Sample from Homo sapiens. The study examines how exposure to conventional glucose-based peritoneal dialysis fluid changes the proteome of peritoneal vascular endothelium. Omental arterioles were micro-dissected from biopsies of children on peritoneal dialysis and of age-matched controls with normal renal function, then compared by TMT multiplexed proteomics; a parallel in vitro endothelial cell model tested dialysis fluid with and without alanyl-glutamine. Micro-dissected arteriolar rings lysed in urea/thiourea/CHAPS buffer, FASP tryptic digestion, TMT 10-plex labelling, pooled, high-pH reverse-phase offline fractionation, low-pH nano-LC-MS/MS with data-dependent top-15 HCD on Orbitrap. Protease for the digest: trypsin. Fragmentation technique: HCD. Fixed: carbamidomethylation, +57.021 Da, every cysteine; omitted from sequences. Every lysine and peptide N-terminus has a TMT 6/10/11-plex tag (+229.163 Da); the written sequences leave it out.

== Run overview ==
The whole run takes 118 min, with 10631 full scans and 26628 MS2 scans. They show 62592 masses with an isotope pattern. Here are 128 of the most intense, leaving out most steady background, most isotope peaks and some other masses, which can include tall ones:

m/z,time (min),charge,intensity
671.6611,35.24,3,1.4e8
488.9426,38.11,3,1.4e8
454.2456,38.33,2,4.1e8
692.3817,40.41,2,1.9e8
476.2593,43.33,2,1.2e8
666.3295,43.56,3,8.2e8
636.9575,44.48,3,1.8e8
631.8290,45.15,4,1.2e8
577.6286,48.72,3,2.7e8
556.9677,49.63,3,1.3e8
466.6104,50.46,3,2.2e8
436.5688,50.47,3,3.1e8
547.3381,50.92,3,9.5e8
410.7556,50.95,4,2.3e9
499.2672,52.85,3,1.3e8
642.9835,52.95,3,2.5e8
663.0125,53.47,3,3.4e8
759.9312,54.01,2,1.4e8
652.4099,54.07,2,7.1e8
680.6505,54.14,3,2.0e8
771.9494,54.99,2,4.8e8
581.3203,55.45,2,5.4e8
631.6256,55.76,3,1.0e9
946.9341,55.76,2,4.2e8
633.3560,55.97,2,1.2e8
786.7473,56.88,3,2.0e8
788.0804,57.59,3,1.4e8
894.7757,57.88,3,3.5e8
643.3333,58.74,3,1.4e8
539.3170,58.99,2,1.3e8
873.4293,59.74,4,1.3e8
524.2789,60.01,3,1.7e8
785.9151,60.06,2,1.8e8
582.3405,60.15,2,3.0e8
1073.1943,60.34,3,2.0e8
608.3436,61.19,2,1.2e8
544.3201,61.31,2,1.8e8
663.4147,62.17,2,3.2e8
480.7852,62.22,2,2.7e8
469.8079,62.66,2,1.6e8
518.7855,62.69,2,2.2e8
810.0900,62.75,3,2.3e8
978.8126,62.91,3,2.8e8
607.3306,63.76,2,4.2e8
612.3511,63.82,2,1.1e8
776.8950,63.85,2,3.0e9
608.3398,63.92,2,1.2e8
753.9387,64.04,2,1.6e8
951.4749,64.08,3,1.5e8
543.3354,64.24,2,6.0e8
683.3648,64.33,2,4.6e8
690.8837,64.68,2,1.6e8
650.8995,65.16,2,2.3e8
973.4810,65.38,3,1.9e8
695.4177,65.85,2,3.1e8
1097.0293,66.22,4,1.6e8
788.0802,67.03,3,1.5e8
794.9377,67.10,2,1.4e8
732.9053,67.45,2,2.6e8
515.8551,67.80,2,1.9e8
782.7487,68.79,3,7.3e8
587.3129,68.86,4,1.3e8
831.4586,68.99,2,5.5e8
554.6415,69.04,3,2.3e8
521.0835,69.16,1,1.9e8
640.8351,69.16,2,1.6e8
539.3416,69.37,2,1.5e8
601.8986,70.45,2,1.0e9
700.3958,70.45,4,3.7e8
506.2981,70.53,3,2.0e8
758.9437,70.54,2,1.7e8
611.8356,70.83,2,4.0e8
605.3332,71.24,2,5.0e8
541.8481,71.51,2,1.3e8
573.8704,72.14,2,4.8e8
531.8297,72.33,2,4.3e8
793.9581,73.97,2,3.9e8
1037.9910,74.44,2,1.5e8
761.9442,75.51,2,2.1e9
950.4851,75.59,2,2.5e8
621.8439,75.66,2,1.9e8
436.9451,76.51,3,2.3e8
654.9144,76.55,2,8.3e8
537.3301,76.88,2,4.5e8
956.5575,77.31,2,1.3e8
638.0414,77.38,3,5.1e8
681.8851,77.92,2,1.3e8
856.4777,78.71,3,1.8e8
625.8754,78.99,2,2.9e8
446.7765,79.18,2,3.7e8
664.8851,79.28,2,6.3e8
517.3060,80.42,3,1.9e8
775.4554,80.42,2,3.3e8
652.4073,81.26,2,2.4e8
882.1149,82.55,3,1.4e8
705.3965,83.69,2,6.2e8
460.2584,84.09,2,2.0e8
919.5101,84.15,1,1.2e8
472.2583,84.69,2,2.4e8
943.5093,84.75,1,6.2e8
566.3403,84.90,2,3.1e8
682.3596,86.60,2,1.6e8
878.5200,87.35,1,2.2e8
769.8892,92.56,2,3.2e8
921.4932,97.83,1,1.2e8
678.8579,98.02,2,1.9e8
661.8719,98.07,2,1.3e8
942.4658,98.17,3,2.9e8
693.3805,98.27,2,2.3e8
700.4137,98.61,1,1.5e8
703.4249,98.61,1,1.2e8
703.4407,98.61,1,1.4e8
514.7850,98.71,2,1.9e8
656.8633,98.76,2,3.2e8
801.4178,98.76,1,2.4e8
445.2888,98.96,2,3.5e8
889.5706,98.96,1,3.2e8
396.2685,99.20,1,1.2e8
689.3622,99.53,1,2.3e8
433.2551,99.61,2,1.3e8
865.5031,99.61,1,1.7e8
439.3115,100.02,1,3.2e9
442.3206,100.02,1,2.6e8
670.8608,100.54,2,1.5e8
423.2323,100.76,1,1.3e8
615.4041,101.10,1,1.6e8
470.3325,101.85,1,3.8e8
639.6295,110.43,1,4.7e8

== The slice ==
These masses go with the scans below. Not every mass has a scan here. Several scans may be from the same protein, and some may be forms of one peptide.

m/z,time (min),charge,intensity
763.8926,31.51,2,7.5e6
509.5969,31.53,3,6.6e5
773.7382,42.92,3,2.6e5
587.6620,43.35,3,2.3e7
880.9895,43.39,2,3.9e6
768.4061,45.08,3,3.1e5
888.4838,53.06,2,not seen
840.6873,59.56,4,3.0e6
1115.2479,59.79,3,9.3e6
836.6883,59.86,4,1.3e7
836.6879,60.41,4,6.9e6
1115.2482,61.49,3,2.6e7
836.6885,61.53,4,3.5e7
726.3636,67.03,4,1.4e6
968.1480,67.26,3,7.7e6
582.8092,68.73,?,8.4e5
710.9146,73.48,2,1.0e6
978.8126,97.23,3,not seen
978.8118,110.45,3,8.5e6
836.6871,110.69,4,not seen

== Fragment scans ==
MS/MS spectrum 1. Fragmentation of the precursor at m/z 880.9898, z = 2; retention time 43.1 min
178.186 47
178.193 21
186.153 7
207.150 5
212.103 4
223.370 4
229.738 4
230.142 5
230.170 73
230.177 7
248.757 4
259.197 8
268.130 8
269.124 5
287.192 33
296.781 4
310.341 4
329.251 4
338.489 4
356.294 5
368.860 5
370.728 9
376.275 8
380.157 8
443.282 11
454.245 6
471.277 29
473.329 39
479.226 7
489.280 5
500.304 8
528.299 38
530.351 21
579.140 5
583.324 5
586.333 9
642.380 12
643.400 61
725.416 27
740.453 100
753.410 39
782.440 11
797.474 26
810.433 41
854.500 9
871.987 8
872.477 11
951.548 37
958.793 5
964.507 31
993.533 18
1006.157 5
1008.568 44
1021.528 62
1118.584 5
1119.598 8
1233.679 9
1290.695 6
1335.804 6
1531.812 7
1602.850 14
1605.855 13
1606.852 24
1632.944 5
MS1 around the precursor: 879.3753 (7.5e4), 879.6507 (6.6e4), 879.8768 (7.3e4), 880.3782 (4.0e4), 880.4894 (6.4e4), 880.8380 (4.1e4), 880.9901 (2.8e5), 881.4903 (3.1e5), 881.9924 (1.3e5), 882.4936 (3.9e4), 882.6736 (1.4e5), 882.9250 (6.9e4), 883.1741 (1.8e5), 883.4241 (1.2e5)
Fragment ions: {"376.275": "y1", "473.329": "y2", "530.351": "y3", "643.400": "y4", "740.453": "y5", "797.474": "y6", "854.500": "y7", "951.548": "y8", "1008.568": "y9", "1233.679": "y11", "1290.695": "y12", "287.192": "b1", "471.277": "b3", "528.299": "b4", "753.410": "b6", "810.433": "b7", "964.507": "b9", "1021.528": "b10", "1118.584": "b11", "1119.598": "y10-17", "259.197": "a1", "443.282": "a3", "500.304": "a4", "725.416": "a6", "782.440": "a7", "993.533": "a10", "871.987": "precursor-18(2+)", "872.477": "precursor-17(2+)", "212.103": "int. GPG", "268.130": "int. GPP[+15.9949]", "269.124": "int. GPGG", "479.226": "int. PGGPP[+15.9949]G", "230.170": "whole tag"}
Top candidate: GPSGPQGPGGPP[+15.9949]GPK
Match probability: 90%
Source protein: Collagen alpha-1(I) chain (COL1A1, P02452)

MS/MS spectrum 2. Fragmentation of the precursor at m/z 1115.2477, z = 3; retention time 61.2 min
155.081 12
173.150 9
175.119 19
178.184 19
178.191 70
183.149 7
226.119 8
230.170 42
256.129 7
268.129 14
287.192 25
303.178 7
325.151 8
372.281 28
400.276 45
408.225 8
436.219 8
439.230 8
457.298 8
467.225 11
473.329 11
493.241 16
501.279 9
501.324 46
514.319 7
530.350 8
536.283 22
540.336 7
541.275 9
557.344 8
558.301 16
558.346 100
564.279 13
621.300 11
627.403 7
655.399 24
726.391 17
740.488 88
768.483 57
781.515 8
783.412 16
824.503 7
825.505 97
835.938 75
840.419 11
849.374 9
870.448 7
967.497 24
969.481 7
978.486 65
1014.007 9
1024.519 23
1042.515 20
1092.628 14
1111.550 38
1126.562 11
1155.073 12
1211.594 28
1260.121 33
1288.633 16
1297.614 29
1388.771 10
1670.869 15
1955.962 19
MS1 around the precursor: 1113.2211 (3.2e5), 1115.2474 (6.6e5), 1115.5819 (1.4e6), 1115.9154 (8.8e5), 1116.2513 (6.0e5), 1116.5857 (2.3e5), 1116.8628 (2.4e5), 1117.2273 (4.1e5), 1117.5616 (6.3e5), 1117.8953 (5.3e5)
Fragment ions: no ion series assigned
Top candidate: unidentified

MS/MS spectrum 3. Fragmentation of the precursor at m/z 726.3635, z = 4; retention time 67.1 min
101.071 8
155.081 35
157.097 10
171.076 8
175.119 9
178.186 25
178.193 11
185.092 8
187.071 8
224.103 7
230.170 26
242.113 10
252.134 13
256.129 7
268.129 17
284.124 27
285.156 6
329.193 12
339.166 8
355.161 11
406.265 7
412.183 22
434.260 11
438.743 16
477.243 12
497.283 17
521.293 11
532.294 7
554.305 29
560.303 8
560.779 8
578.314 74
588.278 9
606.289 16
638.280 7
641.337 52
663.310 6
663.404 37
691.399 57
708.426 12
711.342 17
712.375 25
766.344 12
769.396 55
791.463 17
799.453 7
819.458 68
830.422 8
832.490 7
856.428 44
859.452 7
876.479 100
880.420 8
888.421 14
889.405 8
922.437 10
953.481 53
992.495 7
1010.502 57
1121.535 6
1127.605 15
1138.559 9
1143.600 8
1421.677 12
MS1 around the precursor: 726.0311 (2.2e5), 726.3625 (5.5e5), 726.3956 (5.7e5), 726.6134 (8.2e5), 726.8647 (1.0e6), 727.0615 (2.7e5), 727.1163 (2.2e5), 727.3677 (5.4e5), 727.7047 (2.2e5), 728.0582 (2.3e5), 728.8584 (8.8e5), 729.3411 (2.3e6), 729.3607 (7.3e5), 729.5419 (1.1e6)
Fragment ions: {"175.119": "y1", "329.193": "y3", "497.283": "y5", "554.305": "y6", "641.337": "y7", "712.375": "y8", "769.396": "y9", "856.428": "y10", "953.481": "y11", "477.243": "y11(2+)", "1010.502": "y12", "1138.559": "y13", "1421.677": "y16", "711.342": "y16(2+)", "888.421": "y20(2+)", "434.260": "b2", "521.293": "b3", "578.314": "b4", "691.399": "b5", "819.458": "b6", "876.479": "b7", "1127.605": "b10", "992.495": "y12-18", "1121.535": "y13-17", "560.779": "y13-18(2+)", "560.303": "b4-18", "859.452": "b7-17", "406.265": "a2", "663.404": "a5", "791.463": "a6", "155.081": "int. GP", "157.097": "int. SP-28", "171.076": "int. P[+15.9949]G", "185.092": "int. SP", "187.071": "int. GE", "224.103": "int. GSP-18", "242.113": "int. GSP", "252.134": "int. GPP", "268.129": "int. GPP[+15.9949]", "284.124": "int. PGE", "355.161": "int. PP[+15.9949]GS", "412.183": "int. PGEQ", "101.071": "immonium Q", "230.170": "whole tag"}
Top candidate: GFSGLQGPPGPP[+15.9949]GSPGEQGPSGASGPAGPR
Match probability: 55%
Close rivals: GFSGLQGPP[+15.9949]GPPGSPGEQGPSGASGPAGPR, probability 10%
The peaks do not settle the modification site.
Source protein: Collagen alpha-1(I) chain (COL1A1, P02452), if the peptide is right

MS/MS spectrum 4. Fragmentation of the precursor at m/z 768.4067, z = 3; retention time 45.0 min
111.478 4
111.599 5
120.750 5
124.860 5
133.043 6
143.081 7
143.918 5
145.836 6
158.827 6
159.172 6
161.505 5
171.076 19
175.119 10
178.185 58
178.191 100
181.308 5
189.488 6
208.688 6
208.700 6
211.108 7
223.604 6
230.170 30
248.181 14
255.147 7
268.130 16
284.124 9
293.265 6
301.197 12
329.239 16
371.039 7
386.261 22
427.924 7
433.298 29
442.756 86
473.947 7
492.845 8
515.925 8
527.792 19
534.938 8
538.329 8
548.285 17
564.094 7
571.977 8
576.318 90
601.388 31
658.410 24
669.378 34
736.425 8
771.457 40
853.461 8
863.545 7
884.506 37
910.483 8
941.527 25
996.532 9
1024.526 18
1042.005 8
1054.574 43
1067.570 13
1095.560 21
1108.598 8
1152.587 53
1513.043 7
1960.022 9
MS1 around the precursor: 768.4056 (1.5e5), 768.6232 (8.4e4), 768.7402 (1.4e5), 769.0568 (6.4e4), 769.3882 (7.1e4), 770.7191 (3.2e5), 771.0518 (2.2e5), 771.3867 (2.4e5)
Fragment ions: {"433.298": "y2", "601.388": "y4", "301.197": "y4(2+)", "658.410": "y5", "771.457": "y6", "884.506": "y7", "442.756": "y7(2+)", "941.527": "y8", "1054.574": "y9", "527.792": "y9(2+)", "576.318": "y10(2+)", "329.239": "b1", "386.261": "b2", "669.378": "b5", "853.461": "b7", "910.483": "b8", "1024.526": "b9", "1095.560": "b10", "1152.587": "b11", "996.532": "a9", "1067.570": "a10", "143.081": "int. GP[+15.9949]-28", "171.076": "int. GP[+15.9949]", "211.108": "int. PP[+15.9949]", "268.130": "int. P[+15.9949]GP", "284.124": "int. GP[+15.9949]P[+15.9949]", "230.170": "whole tag"}
Top candidate: VGP[+15.9949]P[+15.9949]GPSGNAGPP[+15.9949]GP[+15.9949]P[+15.9949]GPAGK
Match probability: 70%
Source protein: Collagen alpha-1(I) chain (COL1A1, P02452), if the peptide is right

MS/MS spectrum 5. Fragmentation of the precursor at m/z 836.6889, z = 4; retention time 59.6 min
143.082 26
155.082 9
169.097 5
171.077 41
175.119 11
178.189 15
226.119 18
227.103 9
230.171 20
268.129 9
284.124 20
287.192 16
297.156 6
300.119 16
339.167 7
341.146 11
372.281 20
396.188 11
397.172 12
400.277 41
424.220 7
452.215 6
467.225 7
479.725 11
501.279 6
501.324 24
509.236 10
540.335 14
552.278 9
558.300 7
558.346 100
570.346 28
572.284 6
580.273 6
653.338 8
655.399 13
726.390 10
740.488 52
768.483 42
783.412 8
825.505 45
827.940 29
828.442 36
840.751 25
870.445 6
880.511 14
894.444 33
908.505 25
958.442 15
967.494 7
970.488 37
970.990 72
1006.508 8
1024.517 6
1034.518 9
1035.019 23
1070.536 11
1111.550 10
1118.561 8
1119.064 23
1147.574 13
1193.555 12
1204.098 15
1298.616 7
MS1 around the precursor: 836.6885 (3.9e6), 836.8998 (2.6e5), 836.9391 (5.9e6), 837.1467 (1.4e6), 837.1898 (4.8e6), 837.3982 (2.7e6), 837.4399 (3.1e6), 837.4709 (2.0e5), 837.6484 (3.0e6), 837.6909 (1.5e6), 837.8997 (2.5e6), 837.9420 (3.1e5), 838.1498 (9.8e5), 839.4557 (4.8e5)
Fragment ions: {"175.119": "y1", "501.279": "y5", "558.300": "y6", "726.390": "y8", "783.412": "y9", "870.445": "y10", "967.494": "y11", "1024.517": "y12", "1111.550": "y13", "827.940": "y16(2+)", "970.488": "y19(2+)", "1034.518": "y21(2+)", "1118.561": "y23(2+)", "287.192": "b1", "400.277": "b2", "501.324": "b3", "558.346": "b4", "655.399": "b5", "768.483": "b6", "825.505": "b7", "1006.508": "y12-18", "540.335": "b4-18", "372.281": "a2", "740.488": "a6", "143.082": "int. GP[+15.9949]-28", "155.082": "int. GP", "169.097": "int. PA", "171.077": "int. GP[+15.9949]", "226.119": "int. GPA", "227.103": "int. P[+15.9949]P[+15.9949]", "268.129": "int. P[+15.9949]GP", "284.124": "int. GP[+15.9949]P[+15.9949]", "297.156": "int. PAGA", "339.167": "int. P[+15.9949]GPA", "341.146": "int. GP[+15.9949]P[+15.9949]G", "396.188": "int. P[+15.9949]GPAG", "424.220": "int. PAGPT", "452.215": "int. P[+15.9949]P[+15.9949]GPA", "467.225": "int. P[+15.9949]GPAGA", "509.236": "int. P[+15.9949]P[+15.9949]GPAG", "230.171": "whole tag", "828.442": "y16(2+)+i", "970.990": "y19(2+)+i"}
Top candidate: GLTGPIGP[+15.9949]P[+15.9949]GPAGAP[+15.9949]GDKGESGPSGPAGPTGAR
Match probability: 55%
Close rivals: GLTGPIGPP[+15.9949]GP[+15.9949]AGAP[+15.9949]GDKGESGPSGPAGPTGAR, probability 20%
The peaks do not settle the modification site.
Source protein: Collagen alpha-1(I) chain (COL1A1, P02452), if the peptide is right

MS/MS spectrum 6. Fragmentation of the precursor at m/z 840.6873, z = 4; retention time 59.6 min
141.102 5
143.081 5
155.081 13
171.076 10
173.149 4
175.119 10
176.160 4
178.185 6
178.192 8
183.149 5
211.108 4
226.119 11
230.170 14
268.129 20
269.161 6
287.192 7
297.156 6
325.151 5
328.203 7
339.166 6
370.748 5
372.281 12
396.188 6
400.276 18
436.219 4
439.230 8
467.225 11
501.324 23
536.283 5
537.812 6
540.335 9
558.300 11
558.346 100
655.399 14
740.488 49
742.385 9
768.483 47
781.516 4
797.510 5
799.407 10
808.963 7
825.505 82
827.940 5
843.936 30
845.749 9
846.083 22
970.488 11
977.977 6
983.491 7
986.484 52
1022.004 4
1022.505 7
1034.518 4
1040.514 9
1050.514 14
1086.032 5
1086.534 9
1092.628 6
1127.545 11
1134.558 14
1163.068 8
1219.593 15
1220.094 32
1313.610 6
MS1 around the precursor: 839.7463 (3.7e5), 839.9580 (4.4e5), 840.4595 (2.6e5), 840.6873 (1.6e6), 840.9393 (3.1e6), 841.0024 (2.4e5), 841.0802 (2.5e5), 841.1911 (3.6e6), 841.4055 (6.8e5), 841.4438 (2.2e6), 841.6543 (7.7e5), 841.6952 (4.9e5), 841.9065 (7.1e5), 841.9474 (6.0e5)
Fragment ions: {"175.119": "y1", "558.300": "y6", "742.385": "y8", "799.407": "y9", "983.491": "y11", "1040.514": "y12", "1127.545": "y13", "1313.610": "y15", "1134.558": "y23(2+)", "1163.068": "y24(2+)", "1219.593": "y25(2+)", "845.749": "y26(3+)", "287.192": "b1", "400.276": "b2", "501.324": "b3", "558.346": "b4", "655.399": "b5", "768.483": "b6", "825.505": "b7", "1092.628": "b10", "1022.505": "y12-18", "540.335": "b4-18", "372.281": "a2", "740.488": "a6", "797.510": "a7", "143.081": "int. P[+15.9949]G-28", "155.081": "int. GP", "171.076": "int. P[+15.9949]G", "211.108": "int. PP[+15.9949]", "226.119": "int. AGP", "268.129": "int. GPP[+15.9949]", "325.151": "int. GPP[+15.9949]G", "339.166": "int. P[+15.9949]AGP", "230.170": "whole tag", "846.083": "y26(3+)+i", "1220.094": "y25(2+)+i"}
Top candidate: GLTGPIGPP[+15.9949]GP[+15.9949]AGAP[+15.9949]GDKGESGPSGP[+15.9949]AGPTGAR
Match probability: 35%
Close rivals: GLTGPIGPP[+15.9949]GPAGAP[+15.9949]GDKGESGP[+15.9949]SGP[+15.9949]AGPTGAR, probability 35%
The peaks do not settle the modification site.
Source protein: Collagen alpha-1(I) chain (COL1A1, P02452), if the peptide is right

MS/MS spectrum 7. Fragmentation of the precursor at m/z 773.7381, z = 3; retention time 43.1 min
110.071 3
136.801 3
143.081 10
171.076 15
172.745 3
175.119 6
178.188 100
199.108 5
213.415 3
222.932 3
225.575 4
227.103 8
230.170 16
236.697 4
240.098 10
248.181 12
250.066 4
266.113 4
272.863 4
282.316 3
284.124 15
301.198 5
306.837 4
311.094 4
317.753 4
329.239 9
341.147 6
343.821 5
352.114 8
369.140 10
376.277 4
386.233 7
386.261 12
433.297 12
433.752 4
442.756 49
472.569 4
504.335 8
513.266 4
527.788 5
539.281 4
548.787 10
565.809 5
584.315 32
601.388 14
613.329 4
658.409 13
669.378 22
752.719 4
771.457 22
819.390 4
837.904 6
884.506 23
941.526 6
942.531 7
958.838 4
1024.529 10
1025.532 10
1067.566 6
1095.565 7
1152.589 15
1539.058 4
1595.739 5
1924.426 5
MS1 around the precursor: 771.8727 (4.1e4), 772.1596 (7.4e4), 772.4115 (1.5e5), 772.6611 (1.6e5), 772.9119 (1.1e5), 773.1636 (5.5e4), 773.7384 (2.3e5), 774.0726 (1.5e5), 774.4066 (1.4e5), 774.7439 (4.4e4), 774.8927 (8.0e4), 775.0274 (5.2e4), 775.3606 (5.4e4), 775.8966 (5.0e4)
Fragment ions: {"376.277": "y1", "433.297": "y2", "504.335": "y3", "601.388": "y4", "301.198": "y4(2+)", "658.409": "y5", "771.457": "y6", "386.233": "y6(2+)", "884.506": "y7", "442.756": "y7(2+)", "941.526": "y8", "527.788": "y9(2+)", "584.315": "y10(2+)", "329.239": "b1", "386.261": "b2", "669.378": "b5", "1024.529": "b9", "1095.565": "b10", "1152.589": "b11", "1067.566": "a10", "143.081": "int. GP[+15.9949]-28", "171.076": "int. GP[+15.9949]", "199.108": "int. P[+15.9949]P[+15.9949]-28", "227.103": "int. P[+15.9949]P[+15.9949]", "284.124": "int. GP[+15.9949]P[+15.9949]", "341.147": "int. GP[+15.9949]P[+15.9949]G", "230.170": "whole tag", "942.531": "y8+i", "1025.532": "b9+i"}
Top candidate: VGP[+15.9949]P[+15.9949]GPSGNAGP[+15.9949]P[+15.9949]GP[+15.9949]P[+15.9949]GPAGK
Match probability: 70%
Source protein: Collagen alpha-1(I) chain (COL1A1, P02452), if the peptide is right

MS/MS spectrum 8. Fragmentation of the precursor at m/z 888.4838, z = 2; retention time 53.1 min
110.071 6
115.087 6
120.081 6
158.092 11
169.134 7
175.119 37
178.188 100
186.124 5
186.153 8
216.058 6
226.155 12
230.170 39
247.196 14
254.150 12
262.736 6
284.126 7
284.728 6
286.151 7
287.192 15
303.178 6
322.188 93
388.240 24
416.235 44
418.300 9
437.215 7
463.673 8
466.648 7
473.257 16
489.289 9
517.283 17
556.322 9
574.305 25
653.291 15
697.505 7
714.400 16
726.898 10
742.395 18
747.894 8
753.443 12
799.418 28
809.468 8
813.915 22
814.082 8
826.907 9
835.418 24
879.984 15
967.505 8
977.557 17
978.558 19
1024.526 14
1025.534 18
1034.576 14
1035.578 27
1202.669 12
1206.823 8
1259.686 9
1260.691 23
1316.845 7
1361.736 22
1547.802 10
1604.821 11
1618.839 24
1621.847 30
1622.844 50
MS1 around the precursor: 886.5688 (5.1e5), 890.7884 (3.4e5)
Fragment ions: {"175.119": "y1", "303.178": "y3", "556.322": "y6", "809.468": "y9", "977.557": "y11", "1034.576": "y12", "1202.669": "y14", "1259.686": "y15", "287.192": "b1", "416.235": "b2", "517.283": "b3", "574.305": "b4", "742.395": "b6", "799.418": "b7", "967.505": "b9", "1024.526": "b10", "158.092": "y1-17", "286.151": "y3-17", "388.240": "a2", "714.400": "a6", "879.984": "precursor-17(2+)", "254.150": "int. GPV", "230.170": "whole tag", "978.558": "y11+i", "1025.534": "b10+i"}
Top candidate: GETGPAGPAGPVGPVGAR
Match probability: 99%
Source protein: Collagen alpha-1(I) chain (COL1A1, P02452)

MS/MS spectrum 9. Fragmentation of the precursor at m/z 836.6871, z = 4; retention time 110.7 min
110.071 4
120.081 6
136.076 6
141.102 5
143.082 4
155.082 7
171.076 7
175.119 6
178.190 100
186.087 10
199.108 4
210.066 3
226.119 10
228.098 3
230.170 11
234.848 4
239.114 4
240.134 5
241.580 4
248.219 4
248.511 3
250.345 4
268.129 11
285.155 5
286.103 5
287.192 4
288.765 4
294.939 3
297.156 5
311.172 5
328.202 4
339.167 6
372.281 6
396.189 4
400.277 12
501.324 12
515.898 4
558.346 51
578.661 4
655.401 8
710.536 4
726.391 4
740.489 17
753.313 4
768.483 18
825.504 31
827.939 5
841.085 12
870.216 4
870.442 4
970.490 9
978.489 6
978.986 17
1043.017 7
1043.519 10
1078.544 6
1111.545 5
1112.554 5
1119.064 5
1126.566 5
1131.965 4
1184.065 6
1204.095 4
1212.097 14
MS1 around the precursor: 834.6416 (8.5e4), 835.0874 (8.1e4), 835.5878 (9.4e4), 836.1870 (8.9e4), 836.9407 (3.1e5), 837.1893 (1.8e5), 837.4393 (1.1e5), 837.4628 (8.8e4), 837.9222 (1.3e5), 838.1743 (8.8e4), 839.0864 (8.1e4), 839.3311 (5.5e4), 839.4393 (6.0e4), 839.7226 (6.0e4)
Fragment ions: {"175.119": "y1", "726.391": "y8", "870.442": "y10", "1111.545": "y13", "827.939": "y16(2+)", "970.490": "y19(2+)", "1126.566": "y23(2+)", "287.192": "b1", "400.277": "b2", "501.324": "b3", "558.346": "b4", "655.401": "b5", "768.483": "b6", "825.504": "b7", "372.281": "a2", "740.489": "a6", "226.119": "int. GPA", "268.129": "int. GPP[+15.9949]", "286.103": "int. P[+15.9949]GD", "339.167": "int. PSGP", "230.170": "whole tag", "1112.554": "y13+i"}
Top candidate: GLTGPIGPP[+15.9949]GP[+15.9949]AGAP[+15.9949]GDKGESGPSGPAGPTGAR
Match probability: 25%
Close rivals: GLTGPIGP[+15.9949]P[+15.9949]GPAGAP[+15.9949]GDKGESGPSGPAGPTGAR, probability 10%
The peaks do not settle the modification site.
Source protein: Collagen alpha-1(I) chain (COL1A1, P02452), if the peptide is right

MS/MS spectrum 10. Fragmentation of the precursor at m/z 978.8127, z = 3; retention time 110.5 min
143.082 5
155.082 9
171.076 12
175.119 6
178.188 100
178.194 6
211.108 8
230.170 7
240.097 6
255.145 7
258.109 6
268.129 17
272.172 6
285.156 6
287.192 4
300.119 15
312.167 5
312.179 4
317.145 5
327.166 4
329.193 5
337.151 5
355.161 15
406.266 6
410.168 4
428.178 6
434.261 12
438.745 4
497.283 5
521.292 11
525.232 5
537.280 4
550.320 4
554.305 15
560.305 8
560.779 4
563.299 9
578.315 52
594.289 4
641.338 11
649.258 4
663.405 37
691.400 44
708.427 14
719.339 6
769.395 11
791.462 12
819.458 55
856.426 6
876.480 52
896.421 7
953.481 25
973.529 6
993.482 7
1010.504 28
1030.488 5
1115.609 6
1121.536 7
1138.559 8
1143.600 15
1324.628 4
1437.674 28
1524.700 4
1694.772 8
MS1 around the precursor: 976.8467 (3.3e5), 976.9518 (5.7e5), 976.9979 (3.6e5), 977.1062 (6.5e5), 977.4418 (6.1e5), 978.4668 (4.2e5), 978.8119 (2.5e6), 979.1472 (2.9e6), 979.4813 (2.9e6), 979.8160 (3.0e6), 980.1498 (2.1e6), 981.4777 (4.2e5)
Fragment ions: {"175.119": "y1", "272.172": "y2", "329.193": "y3", "497.283": "y5", "554.305": "y6", "641.338": "y7", "769.395": "y9", "856.426": "y10", "953.481": "y11", "1010.504": "y12", "1138.559": "y13", "1324.628": "y15", "1437.674": "y16", "719.339": "y16(2+)", "1524.700": "y17", "1694.772": "y19", "896.421": "y20(2+)", "287.192": "b1", "434.261": "b2", "521.292": "b3", "578.315": "b4", "691.400": "b5", "819.458": "b6", "876.480": "b7", "973.529": "b8", "1143.600": "b10", "255.145": "y2-17", "312.167": "y3-17", "537.280": "y6-17", "993.482": "y12-17", "1121.536": "y13-17", "560.779": "y13-18(2+)", "560.305": "b4-18", "406.266": "a2", "550.320": "a4", "663.405": "a5", "791.462": "a6", "1115.609": "a10", "143.082": "int. P[+15.9949]G-28", "155.082": "int. GP", "171.076": "int. P[+15.9949]G", "211.108": "int. PP[+15.9949]", "240.097": "int. EQ-18", "258.109": "int. EQ", "268.129": "int. GPP[+15.9949]", "300.119": "int. P[+15.9949]GE", "355.161": "int. PP[+15.9949]GS", "428.178": "int. P[+15.9949]GEQ", "525.232": "int. P[+15.9949]GPP[+15.9949]GS", "230.170": "whole tag"}
Top candidate: GFSGLQGPP[+15.9949]GPP[+15.9949]GSP[+15.9949]GEQGPSGASGPAGPR
Match probability: 70%
Source protein: Collagen alpha-1(I) chain (COL1A1, P02452), if the peptide is right

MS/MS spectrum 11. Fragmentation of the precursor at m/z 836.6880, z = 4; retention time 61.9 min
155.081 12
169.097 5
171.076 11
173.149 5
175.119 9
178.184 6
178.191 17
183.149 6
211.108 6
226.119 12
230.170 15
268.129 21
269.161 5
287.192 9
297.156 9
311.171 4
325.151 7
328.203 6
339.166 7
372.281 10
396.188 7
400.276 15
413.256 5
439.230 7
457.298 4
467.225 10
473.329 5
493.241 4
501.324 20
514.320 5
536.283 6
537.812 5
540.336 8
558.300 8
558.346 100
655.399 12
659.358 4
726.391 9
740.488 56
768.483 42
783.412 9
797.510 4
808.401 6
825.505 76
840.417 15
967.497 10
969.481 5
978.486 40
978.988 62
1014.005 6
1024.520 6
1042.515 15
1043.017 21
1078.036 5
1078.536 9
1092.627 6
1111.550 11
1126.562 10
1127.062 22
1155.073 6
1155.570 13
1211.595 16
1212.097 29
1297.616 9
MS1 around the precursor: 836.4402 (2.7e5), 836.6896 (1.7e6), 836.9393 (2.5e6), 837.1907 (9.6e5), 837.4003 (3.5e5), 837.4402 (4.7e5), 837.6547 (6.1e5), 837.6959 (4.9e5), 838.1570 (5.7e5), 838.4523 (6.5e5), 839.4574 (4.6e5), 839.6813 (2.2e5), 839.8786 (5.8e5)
Fragment ions: no ion series assigned
Top candidate: not identified

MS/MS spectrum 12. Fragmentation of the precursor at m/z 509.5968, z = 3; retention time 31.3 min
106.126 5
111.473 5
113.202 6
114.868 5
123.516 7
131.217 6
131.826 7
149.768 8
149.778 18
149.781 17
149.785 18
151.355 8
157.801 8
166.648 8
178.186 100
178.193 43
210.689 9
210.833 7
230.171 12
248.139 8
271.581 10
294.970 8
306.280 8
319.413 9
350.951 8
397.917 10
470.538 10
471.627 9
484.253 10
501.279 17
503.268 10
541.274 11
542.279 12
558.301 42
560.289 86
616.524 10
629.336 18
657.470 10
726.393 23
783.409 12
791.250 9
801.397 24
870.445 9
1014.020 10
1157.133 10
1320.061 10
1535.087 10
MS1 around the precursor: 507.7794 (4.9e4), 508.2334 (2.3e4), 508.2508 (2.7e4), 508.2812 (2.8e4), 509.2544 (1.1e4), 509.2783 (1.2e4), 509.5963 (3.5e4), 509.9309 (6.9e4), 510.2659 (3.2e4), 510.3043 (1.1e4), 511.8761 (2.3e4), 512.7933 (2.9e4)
Fragment ions: {"501.279": "y5", "558.301": "y6", "629.336": "y7", "726.393": "y8", "783.409": "y9", "870.445": "y10", "484.253": "y11(2+)", "503.268": "b3", "560.289": "b4", "801.397": "b7", "541.274": "y6-17", "542.279": "b4-18", "230.171": "whole tag"}
Top candidate: GESGPSGPAGPTGAR
Match probability: 99%
Source protein: Collagen alpha-1(I) chain (COL1A1, P02452)

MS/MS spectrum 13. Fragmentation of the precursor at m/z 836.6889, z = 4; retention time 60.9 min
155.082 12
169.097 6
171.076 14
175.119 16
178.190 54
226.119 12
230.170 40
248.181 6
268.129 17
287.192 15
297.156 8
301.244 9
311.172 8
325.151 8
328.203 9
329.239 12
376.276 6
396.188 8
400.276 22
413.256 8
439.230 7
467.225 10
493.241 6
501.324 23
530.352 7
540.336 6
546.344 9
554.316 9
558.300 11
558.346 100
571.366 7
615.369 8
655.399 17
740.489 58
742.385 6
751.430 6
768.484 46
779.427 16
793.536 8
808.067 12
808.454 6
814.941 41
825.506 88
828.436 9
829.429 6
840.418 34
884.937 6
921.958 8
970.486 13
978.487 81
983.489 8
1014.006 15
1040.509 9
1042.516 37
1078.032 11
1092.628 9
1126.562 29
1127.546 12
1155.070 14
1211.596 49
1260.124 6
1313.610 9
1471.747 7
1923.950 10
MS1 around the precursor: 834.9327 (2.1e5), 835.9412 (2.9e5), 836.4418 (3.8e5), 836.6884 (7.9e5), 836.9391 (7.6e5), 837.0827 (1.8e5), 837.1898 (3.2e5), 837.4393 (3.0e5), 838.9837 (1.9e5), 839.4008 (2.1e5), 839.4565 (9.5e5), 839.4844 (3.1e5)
Fragment ions: {"175.119": "y1", "558.300": "y6", "742.385": "y8", "983.489": "y11", "1040.509": "y12", "1127.546": "y13", "1313.610": "y15", "921.958": "y18(2+)", "978.487": "y19(2+)", "1014.006": "y20(2+)", "1042.516": "y21(2+)", "1078.032": "y22(2+)", "1126.562": "y23(2+)", "1155.070": "y24(2+)", "1211.596": "y25(2+)", "808.067": "y25(3+)", "1260.124": "y26(2+)", "840.418": "y26(3+)", "287.192": "b1", "400.276": "b2", "501.324": "b3", "558.346": "b4", "655.399": "b5", "768.484": "b6", "825.506": "b7", "1092.628": "b10", "884.937": "y17-17(2+)", "540.336": "b4-18", "530.352": "a4", "740.489": "a6", "155.082": "int. GP", "169.097": "int. PA", "171.076": "int. P[+15.9949]G", "226.119": "int. GPA", "268.129": "int. GPP[+15.9949]", "297.156": "int. PAGA", "325.151": "int. GPP[+15.9949]G", "396.188": "int. P[+15.9949]GPAG", "467.225": "int. P[+15.9949]GPAGA", "493.241": "int. PP[+15.9949]GPAG", "829.429": "int. P[+15.9949]GDKGE", "230.170": "whole tag"}
Top candidate: GLTGPIGPP[+15.9949]GPAGAP[+15.9949]GDKGESGPSGP[+15.9949]AGPTGAR
Match probability: 65%
Source protein: Collagen alpha-1(I) chain (COL1A1, P02452), if the peptide is right

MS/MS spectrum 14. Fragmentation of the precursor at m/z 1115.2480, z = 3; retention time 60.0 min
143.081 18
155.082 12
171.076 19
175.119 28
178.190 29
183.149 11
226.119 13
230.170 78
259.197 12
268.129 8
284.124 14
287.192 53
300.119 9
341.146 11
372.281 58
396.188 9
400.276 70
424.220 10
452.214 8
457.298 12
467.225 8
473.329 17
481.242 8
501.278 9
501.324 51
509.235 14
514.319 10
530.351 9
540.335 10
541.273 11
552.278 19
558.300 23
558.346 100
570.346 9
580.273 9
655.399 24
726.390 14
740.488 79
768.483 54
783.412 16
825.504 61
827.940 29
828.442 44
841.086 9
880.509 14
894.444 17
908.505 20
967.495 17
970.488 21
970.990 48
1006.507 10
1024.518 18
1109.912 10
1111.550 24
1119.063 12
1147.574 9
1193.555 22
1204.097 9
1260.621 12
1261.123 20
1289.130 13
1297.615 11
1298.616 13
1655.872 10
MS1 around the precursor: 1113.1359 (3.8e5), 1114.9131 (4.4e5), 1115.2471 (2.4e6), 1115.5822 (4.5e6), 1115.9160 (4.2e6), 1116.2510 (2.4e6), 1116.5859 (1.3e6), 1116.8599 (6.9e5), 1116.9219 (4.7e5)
Fragment ions: {"175.119": "y1", "501.278": "y5", "558.300": "y6", "726.390": "y8", "783.412": "y9", "967.495": "y11", "1024.518": "y12", "1111.550": "y13", "1297.615": "y15", "827.940": "y16(2+)", "970.488": "y19(2+)", "287.192": "b1", "400.276": "b2", "501.324": "b3", "558.346": "b4", "655.399": "b5", "768.483": "b6", "825.504": "b7", "541.273": "y6-17", "1006.507": "y12-18", "540.335": "b4-18", "259.197": "a1", "372.281": "a2", "473.329": "a3", "530.351": "a4", "740.488": "a6", "143.081": "int. GP[+15.9949]-28", "155.082": "int. GP", "171.076": "int. GP[+15.9949]", "226.119": "int. GPA", "268.129": "int. P[+15.9949]GP", "284.124": "int. GP[+15.9949]P[+15.9949]", "341.146": "int. GP[+15.9949]P[+15.9949]G", "396.188": "int. P[+15.9949]GPAG", "424.220": "int. PAGPT", "452.214": "int. P[+15.9949]P[+15.9949]GPA", "467.225": "int. P[+15.9949]GPAGA", "481.242": "int. PAGPTG", "509.235": "int. P[+15.9949]P[+15.9949]GPAG", "230.170": "whole tag", "828.442": "y16(2+)+i", "970.990": "y19(2+)+i", "1298.616": "y15+i"}
Top candidate: GLTGPIGP[+15.9949]P[+15.9949]GPAGAP[+15.9949]GDKGESGPSGPAGPTGAR
Match probability: 35%
Close rivals: GLTGPIGPP[+15.9949]GP[+15.9949]AGAP[+15.9949]GDKGESGPSGPAGPTGAR, probability 35%
The peaks do not settle the modification site.
Source protein: Collagen alpha-1(I) chain (COL1A1, P02452), if the peptide is right

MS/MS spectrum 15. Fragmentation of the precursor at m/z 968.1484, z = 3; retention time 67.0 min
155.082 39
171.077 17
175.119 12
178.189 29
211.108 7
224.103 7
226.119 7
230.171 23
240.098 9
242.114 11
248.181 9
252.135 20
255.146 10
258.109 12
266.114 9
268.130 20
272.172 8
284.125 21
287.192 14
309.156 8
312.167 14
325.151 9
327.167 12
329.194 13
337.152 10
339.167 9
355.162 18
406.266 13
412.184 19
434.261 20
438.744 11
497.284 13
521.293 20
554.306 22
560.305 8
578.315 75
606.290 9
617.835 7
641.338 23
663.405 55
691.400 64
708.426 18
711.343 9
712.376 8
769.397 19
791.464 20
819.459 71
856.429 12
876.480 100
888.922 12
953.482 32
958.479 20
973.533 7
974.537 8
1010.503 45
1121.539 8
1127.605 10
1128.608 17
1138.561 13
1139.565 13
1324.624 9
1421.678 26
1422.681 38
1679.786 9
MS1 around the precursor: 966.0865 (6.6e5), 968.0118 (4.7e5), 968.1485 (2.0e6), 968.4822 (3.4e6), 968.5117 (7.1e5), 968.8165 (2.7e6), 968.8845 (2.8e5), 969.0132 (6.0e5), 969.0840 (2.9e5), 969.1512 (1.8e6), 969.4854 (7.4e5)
Fragment ions: {"175.119": "y1", "272.172": "y2", "329.194": "y3", "497.284": "y5", "554.306": "y6", "641.338": "y7", "712.376": "y8", "769.397": "y9", "856.429": "y10", "953.482": "y11", "1010.503": "y12", "1138.561": "y13", "1324.624": "y15", "1421.678": "y16", "711.343": "y16(2+)", "287.192": "b1", "434.261": "b2", "521.293": "b3", "578.315": "b4", "691.400": "b5", "819.459": "b6", "876.480": "b7", "973.533": "b8", "1127.605": "b10", "255.146": "y2-17", "312.167": "y3-17", "1121.539": "y13-17", "560.305": "b4-18", "406.266": "a2", "663.405": "a5", "791.464": "a6", "155.082": "int. GP", "171.077": "int. P[+15.9949]G", "211.108": "int. PP[+15.9949]", "224.103": "int. GSP-18", "226.119": "int. GPA", "240.098": "int. EQ-18", "242.114": "int. GSP", "252.135": "int. GPP", "258.109": "int. EQ", "266.114": "int. PGE-18", "268.130": "int. GPP[+15.9949]", "284.125": "int. PGE", "309.156": "int. GPPG", "325.151": "int. GPP[+15.9949]G", "355.162": "int. PP[+15.9949]GS", "412.184": "int. PGEQ", "230.171": "whole tag", "974.537": "b8+i", "1139.565": "y13+i", "1422.681": "y16+i"}
Top candidate: GFSGLQGPPGPP[+15.9949]GSPGEQGPSGASGPAGPR
Match probability: 65%
Source protein: Collagen alpha-1(I) chain (COL1A1, P02452), if the peptide is right

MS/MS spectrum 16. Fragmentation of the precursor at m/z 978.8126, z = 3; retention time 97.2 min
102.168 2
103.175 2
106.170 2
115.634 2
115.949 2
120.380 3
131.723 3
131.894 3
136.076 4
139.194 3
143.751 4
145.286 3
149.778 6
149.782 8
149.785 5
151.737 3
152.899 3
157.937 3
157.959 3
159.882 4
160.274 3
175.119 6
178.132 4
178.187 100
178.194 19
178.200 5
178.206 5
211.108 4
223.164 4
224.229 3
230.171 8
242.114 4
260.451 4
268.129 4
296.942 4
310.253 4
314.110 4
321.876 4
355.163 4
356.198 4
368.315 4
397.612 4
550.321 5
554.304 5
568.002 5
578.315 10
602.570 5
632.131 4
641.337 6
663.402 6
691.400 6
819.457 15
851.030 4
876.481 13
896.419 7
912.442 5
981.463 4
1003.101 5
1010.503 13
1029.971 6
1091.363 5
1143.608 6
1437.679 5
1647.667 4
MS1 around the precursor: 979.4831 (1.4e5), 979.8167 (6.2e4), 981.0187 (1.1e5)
Fragment ions: {"175.119": "y1", "554.304": "y6", "641.337": "y7", "1010.503": "y12", "1437.679": "y16", "896.419": "y20(2+)", "981.463": "y22(2+)", "1029.971": "y23(2+)", "578.315": "b4", "691.400": "b5", "819.457": "b6", "876.481": "b7", "1143.608": "b10", "550.321": "a4", "663.402": "a5", "242.114": "int. GPS", "268.129": "int. GPP[+15.9949]", "355.163": "int. PP[+15.9949]GS", "230.171": "whole tag"}
Top candidate: GFSGLQGPP[+15.9949]GPP[+15.9949]GSP[+15.9949]GEQGPSGASGPAGPR
Match probability: 35%
Source protein: Collagen alpha-1(I) chain (COL1A1, P02452), if the peptide is right

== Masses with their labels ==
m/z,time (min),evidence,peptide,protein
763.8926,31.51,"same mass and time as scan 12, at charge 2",GESGPSGPAGPTGAR,COL1A1
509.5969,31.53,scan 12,GESGPSGPAGPTGAR,COL1A1
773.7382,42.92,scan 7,VGP[+15.9949]P[+15.9949]GPSGNAGP[+15.9949]P[+15.9949]GP[+15.9949]P[+15.9949]GPAGK (uncertain),"COL1A1, if the peptide is right"
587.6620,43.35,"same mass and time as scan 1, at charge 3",GPSGPQGPGGPP[+15.9949]GPK,COL1A1
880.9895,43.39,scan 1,GPSGPQGPGGPP[+15.9949]GPK,COL1A1
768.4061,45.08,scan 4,VGP[+15.9949]P[+15.9949]GPSGNAGPP[+15.9949]GP[+15.9949]P[+15.9949]GPAGK (uncertain),"COL1A1, if the peptide is right"
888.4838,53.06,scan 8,GETGPAGPAGPVGPVGAR,COL1A1
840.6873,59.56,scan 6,GLTGPIGPP[+15.9949]GP[+15.9949]AGAP[+15.9949]GDKGESGPSGP[+15.9949]AGPTGAR (only a guess),"COL1A1, if the peptide is right"
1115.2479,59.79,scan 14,GLTGPIGP[+15.9949]P[+15.9949]GPAGAP[+15.9949]GDKGESGPSGPAGPTGAR (only a guess),"COL1A1, if the peptide is right"
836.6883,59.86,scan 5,GLTGPIGP[+15.9949]P[+15.9949]GPAGAP[+15.9949]GDKGESGPSGPAGPTGAR (uncertain),"COL1A1, if the peptide is right"
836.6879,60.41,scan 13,GLTGPIGPP[+15.9949]GPAGAP[+15.9949]GDKGESGPSGP[+15.9949]AGPTGAR (uncertain),"COL1A1, if the peptide is right"
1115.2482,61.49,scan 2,unassigned,-
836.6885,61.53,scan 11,unassigned,-
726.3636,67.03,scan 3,GFSGLQGPPGPP[+15.9949]GSPGEQGPSGASGPAGPR (uncertain),"COL1A1, if the peptide is right"
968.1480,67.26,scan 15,GFSGLQGPPGPP[+15.9949]GSPGEQGPSGASGPAGPR (uncertain),"COL1A1, if the peptide is right"
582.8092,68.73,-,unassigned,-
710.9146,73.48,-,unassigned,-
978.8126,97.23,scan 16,GFSGLQGPP[+15.9949]GPP[+15.9949]GSP[+15.9949]GEQGPSGASGPAGPR (only a guess),"COL1A1, if the peptide is right"
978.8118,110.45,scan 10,GFSGLQGPP[+15.9949]GPP[+15.9949]GSP[+15.9949]GEQGPSGASGPAGPR (uncertain),"COL1A1, if the peptide is right"
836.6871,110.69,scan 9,GLTGPIGPP[+15.9949]GP[+15.9949]AGAP[+15.9949]GDKGESGPSGPAGPTGAR (only a guess),"COL1A1, if the peptide is right"

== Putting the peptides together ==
- Scans 1, 8 and 12: 3 peptides of Collagen alpha-1(I) chain (COL1A1, P02452). These scans cover residues 416-430, 782-796 and 1067-1084 of its 1464 residues. Scans 3, 4, 5, 6, 7, 9, 10, 13, 14, 15 and 16 may belong here too.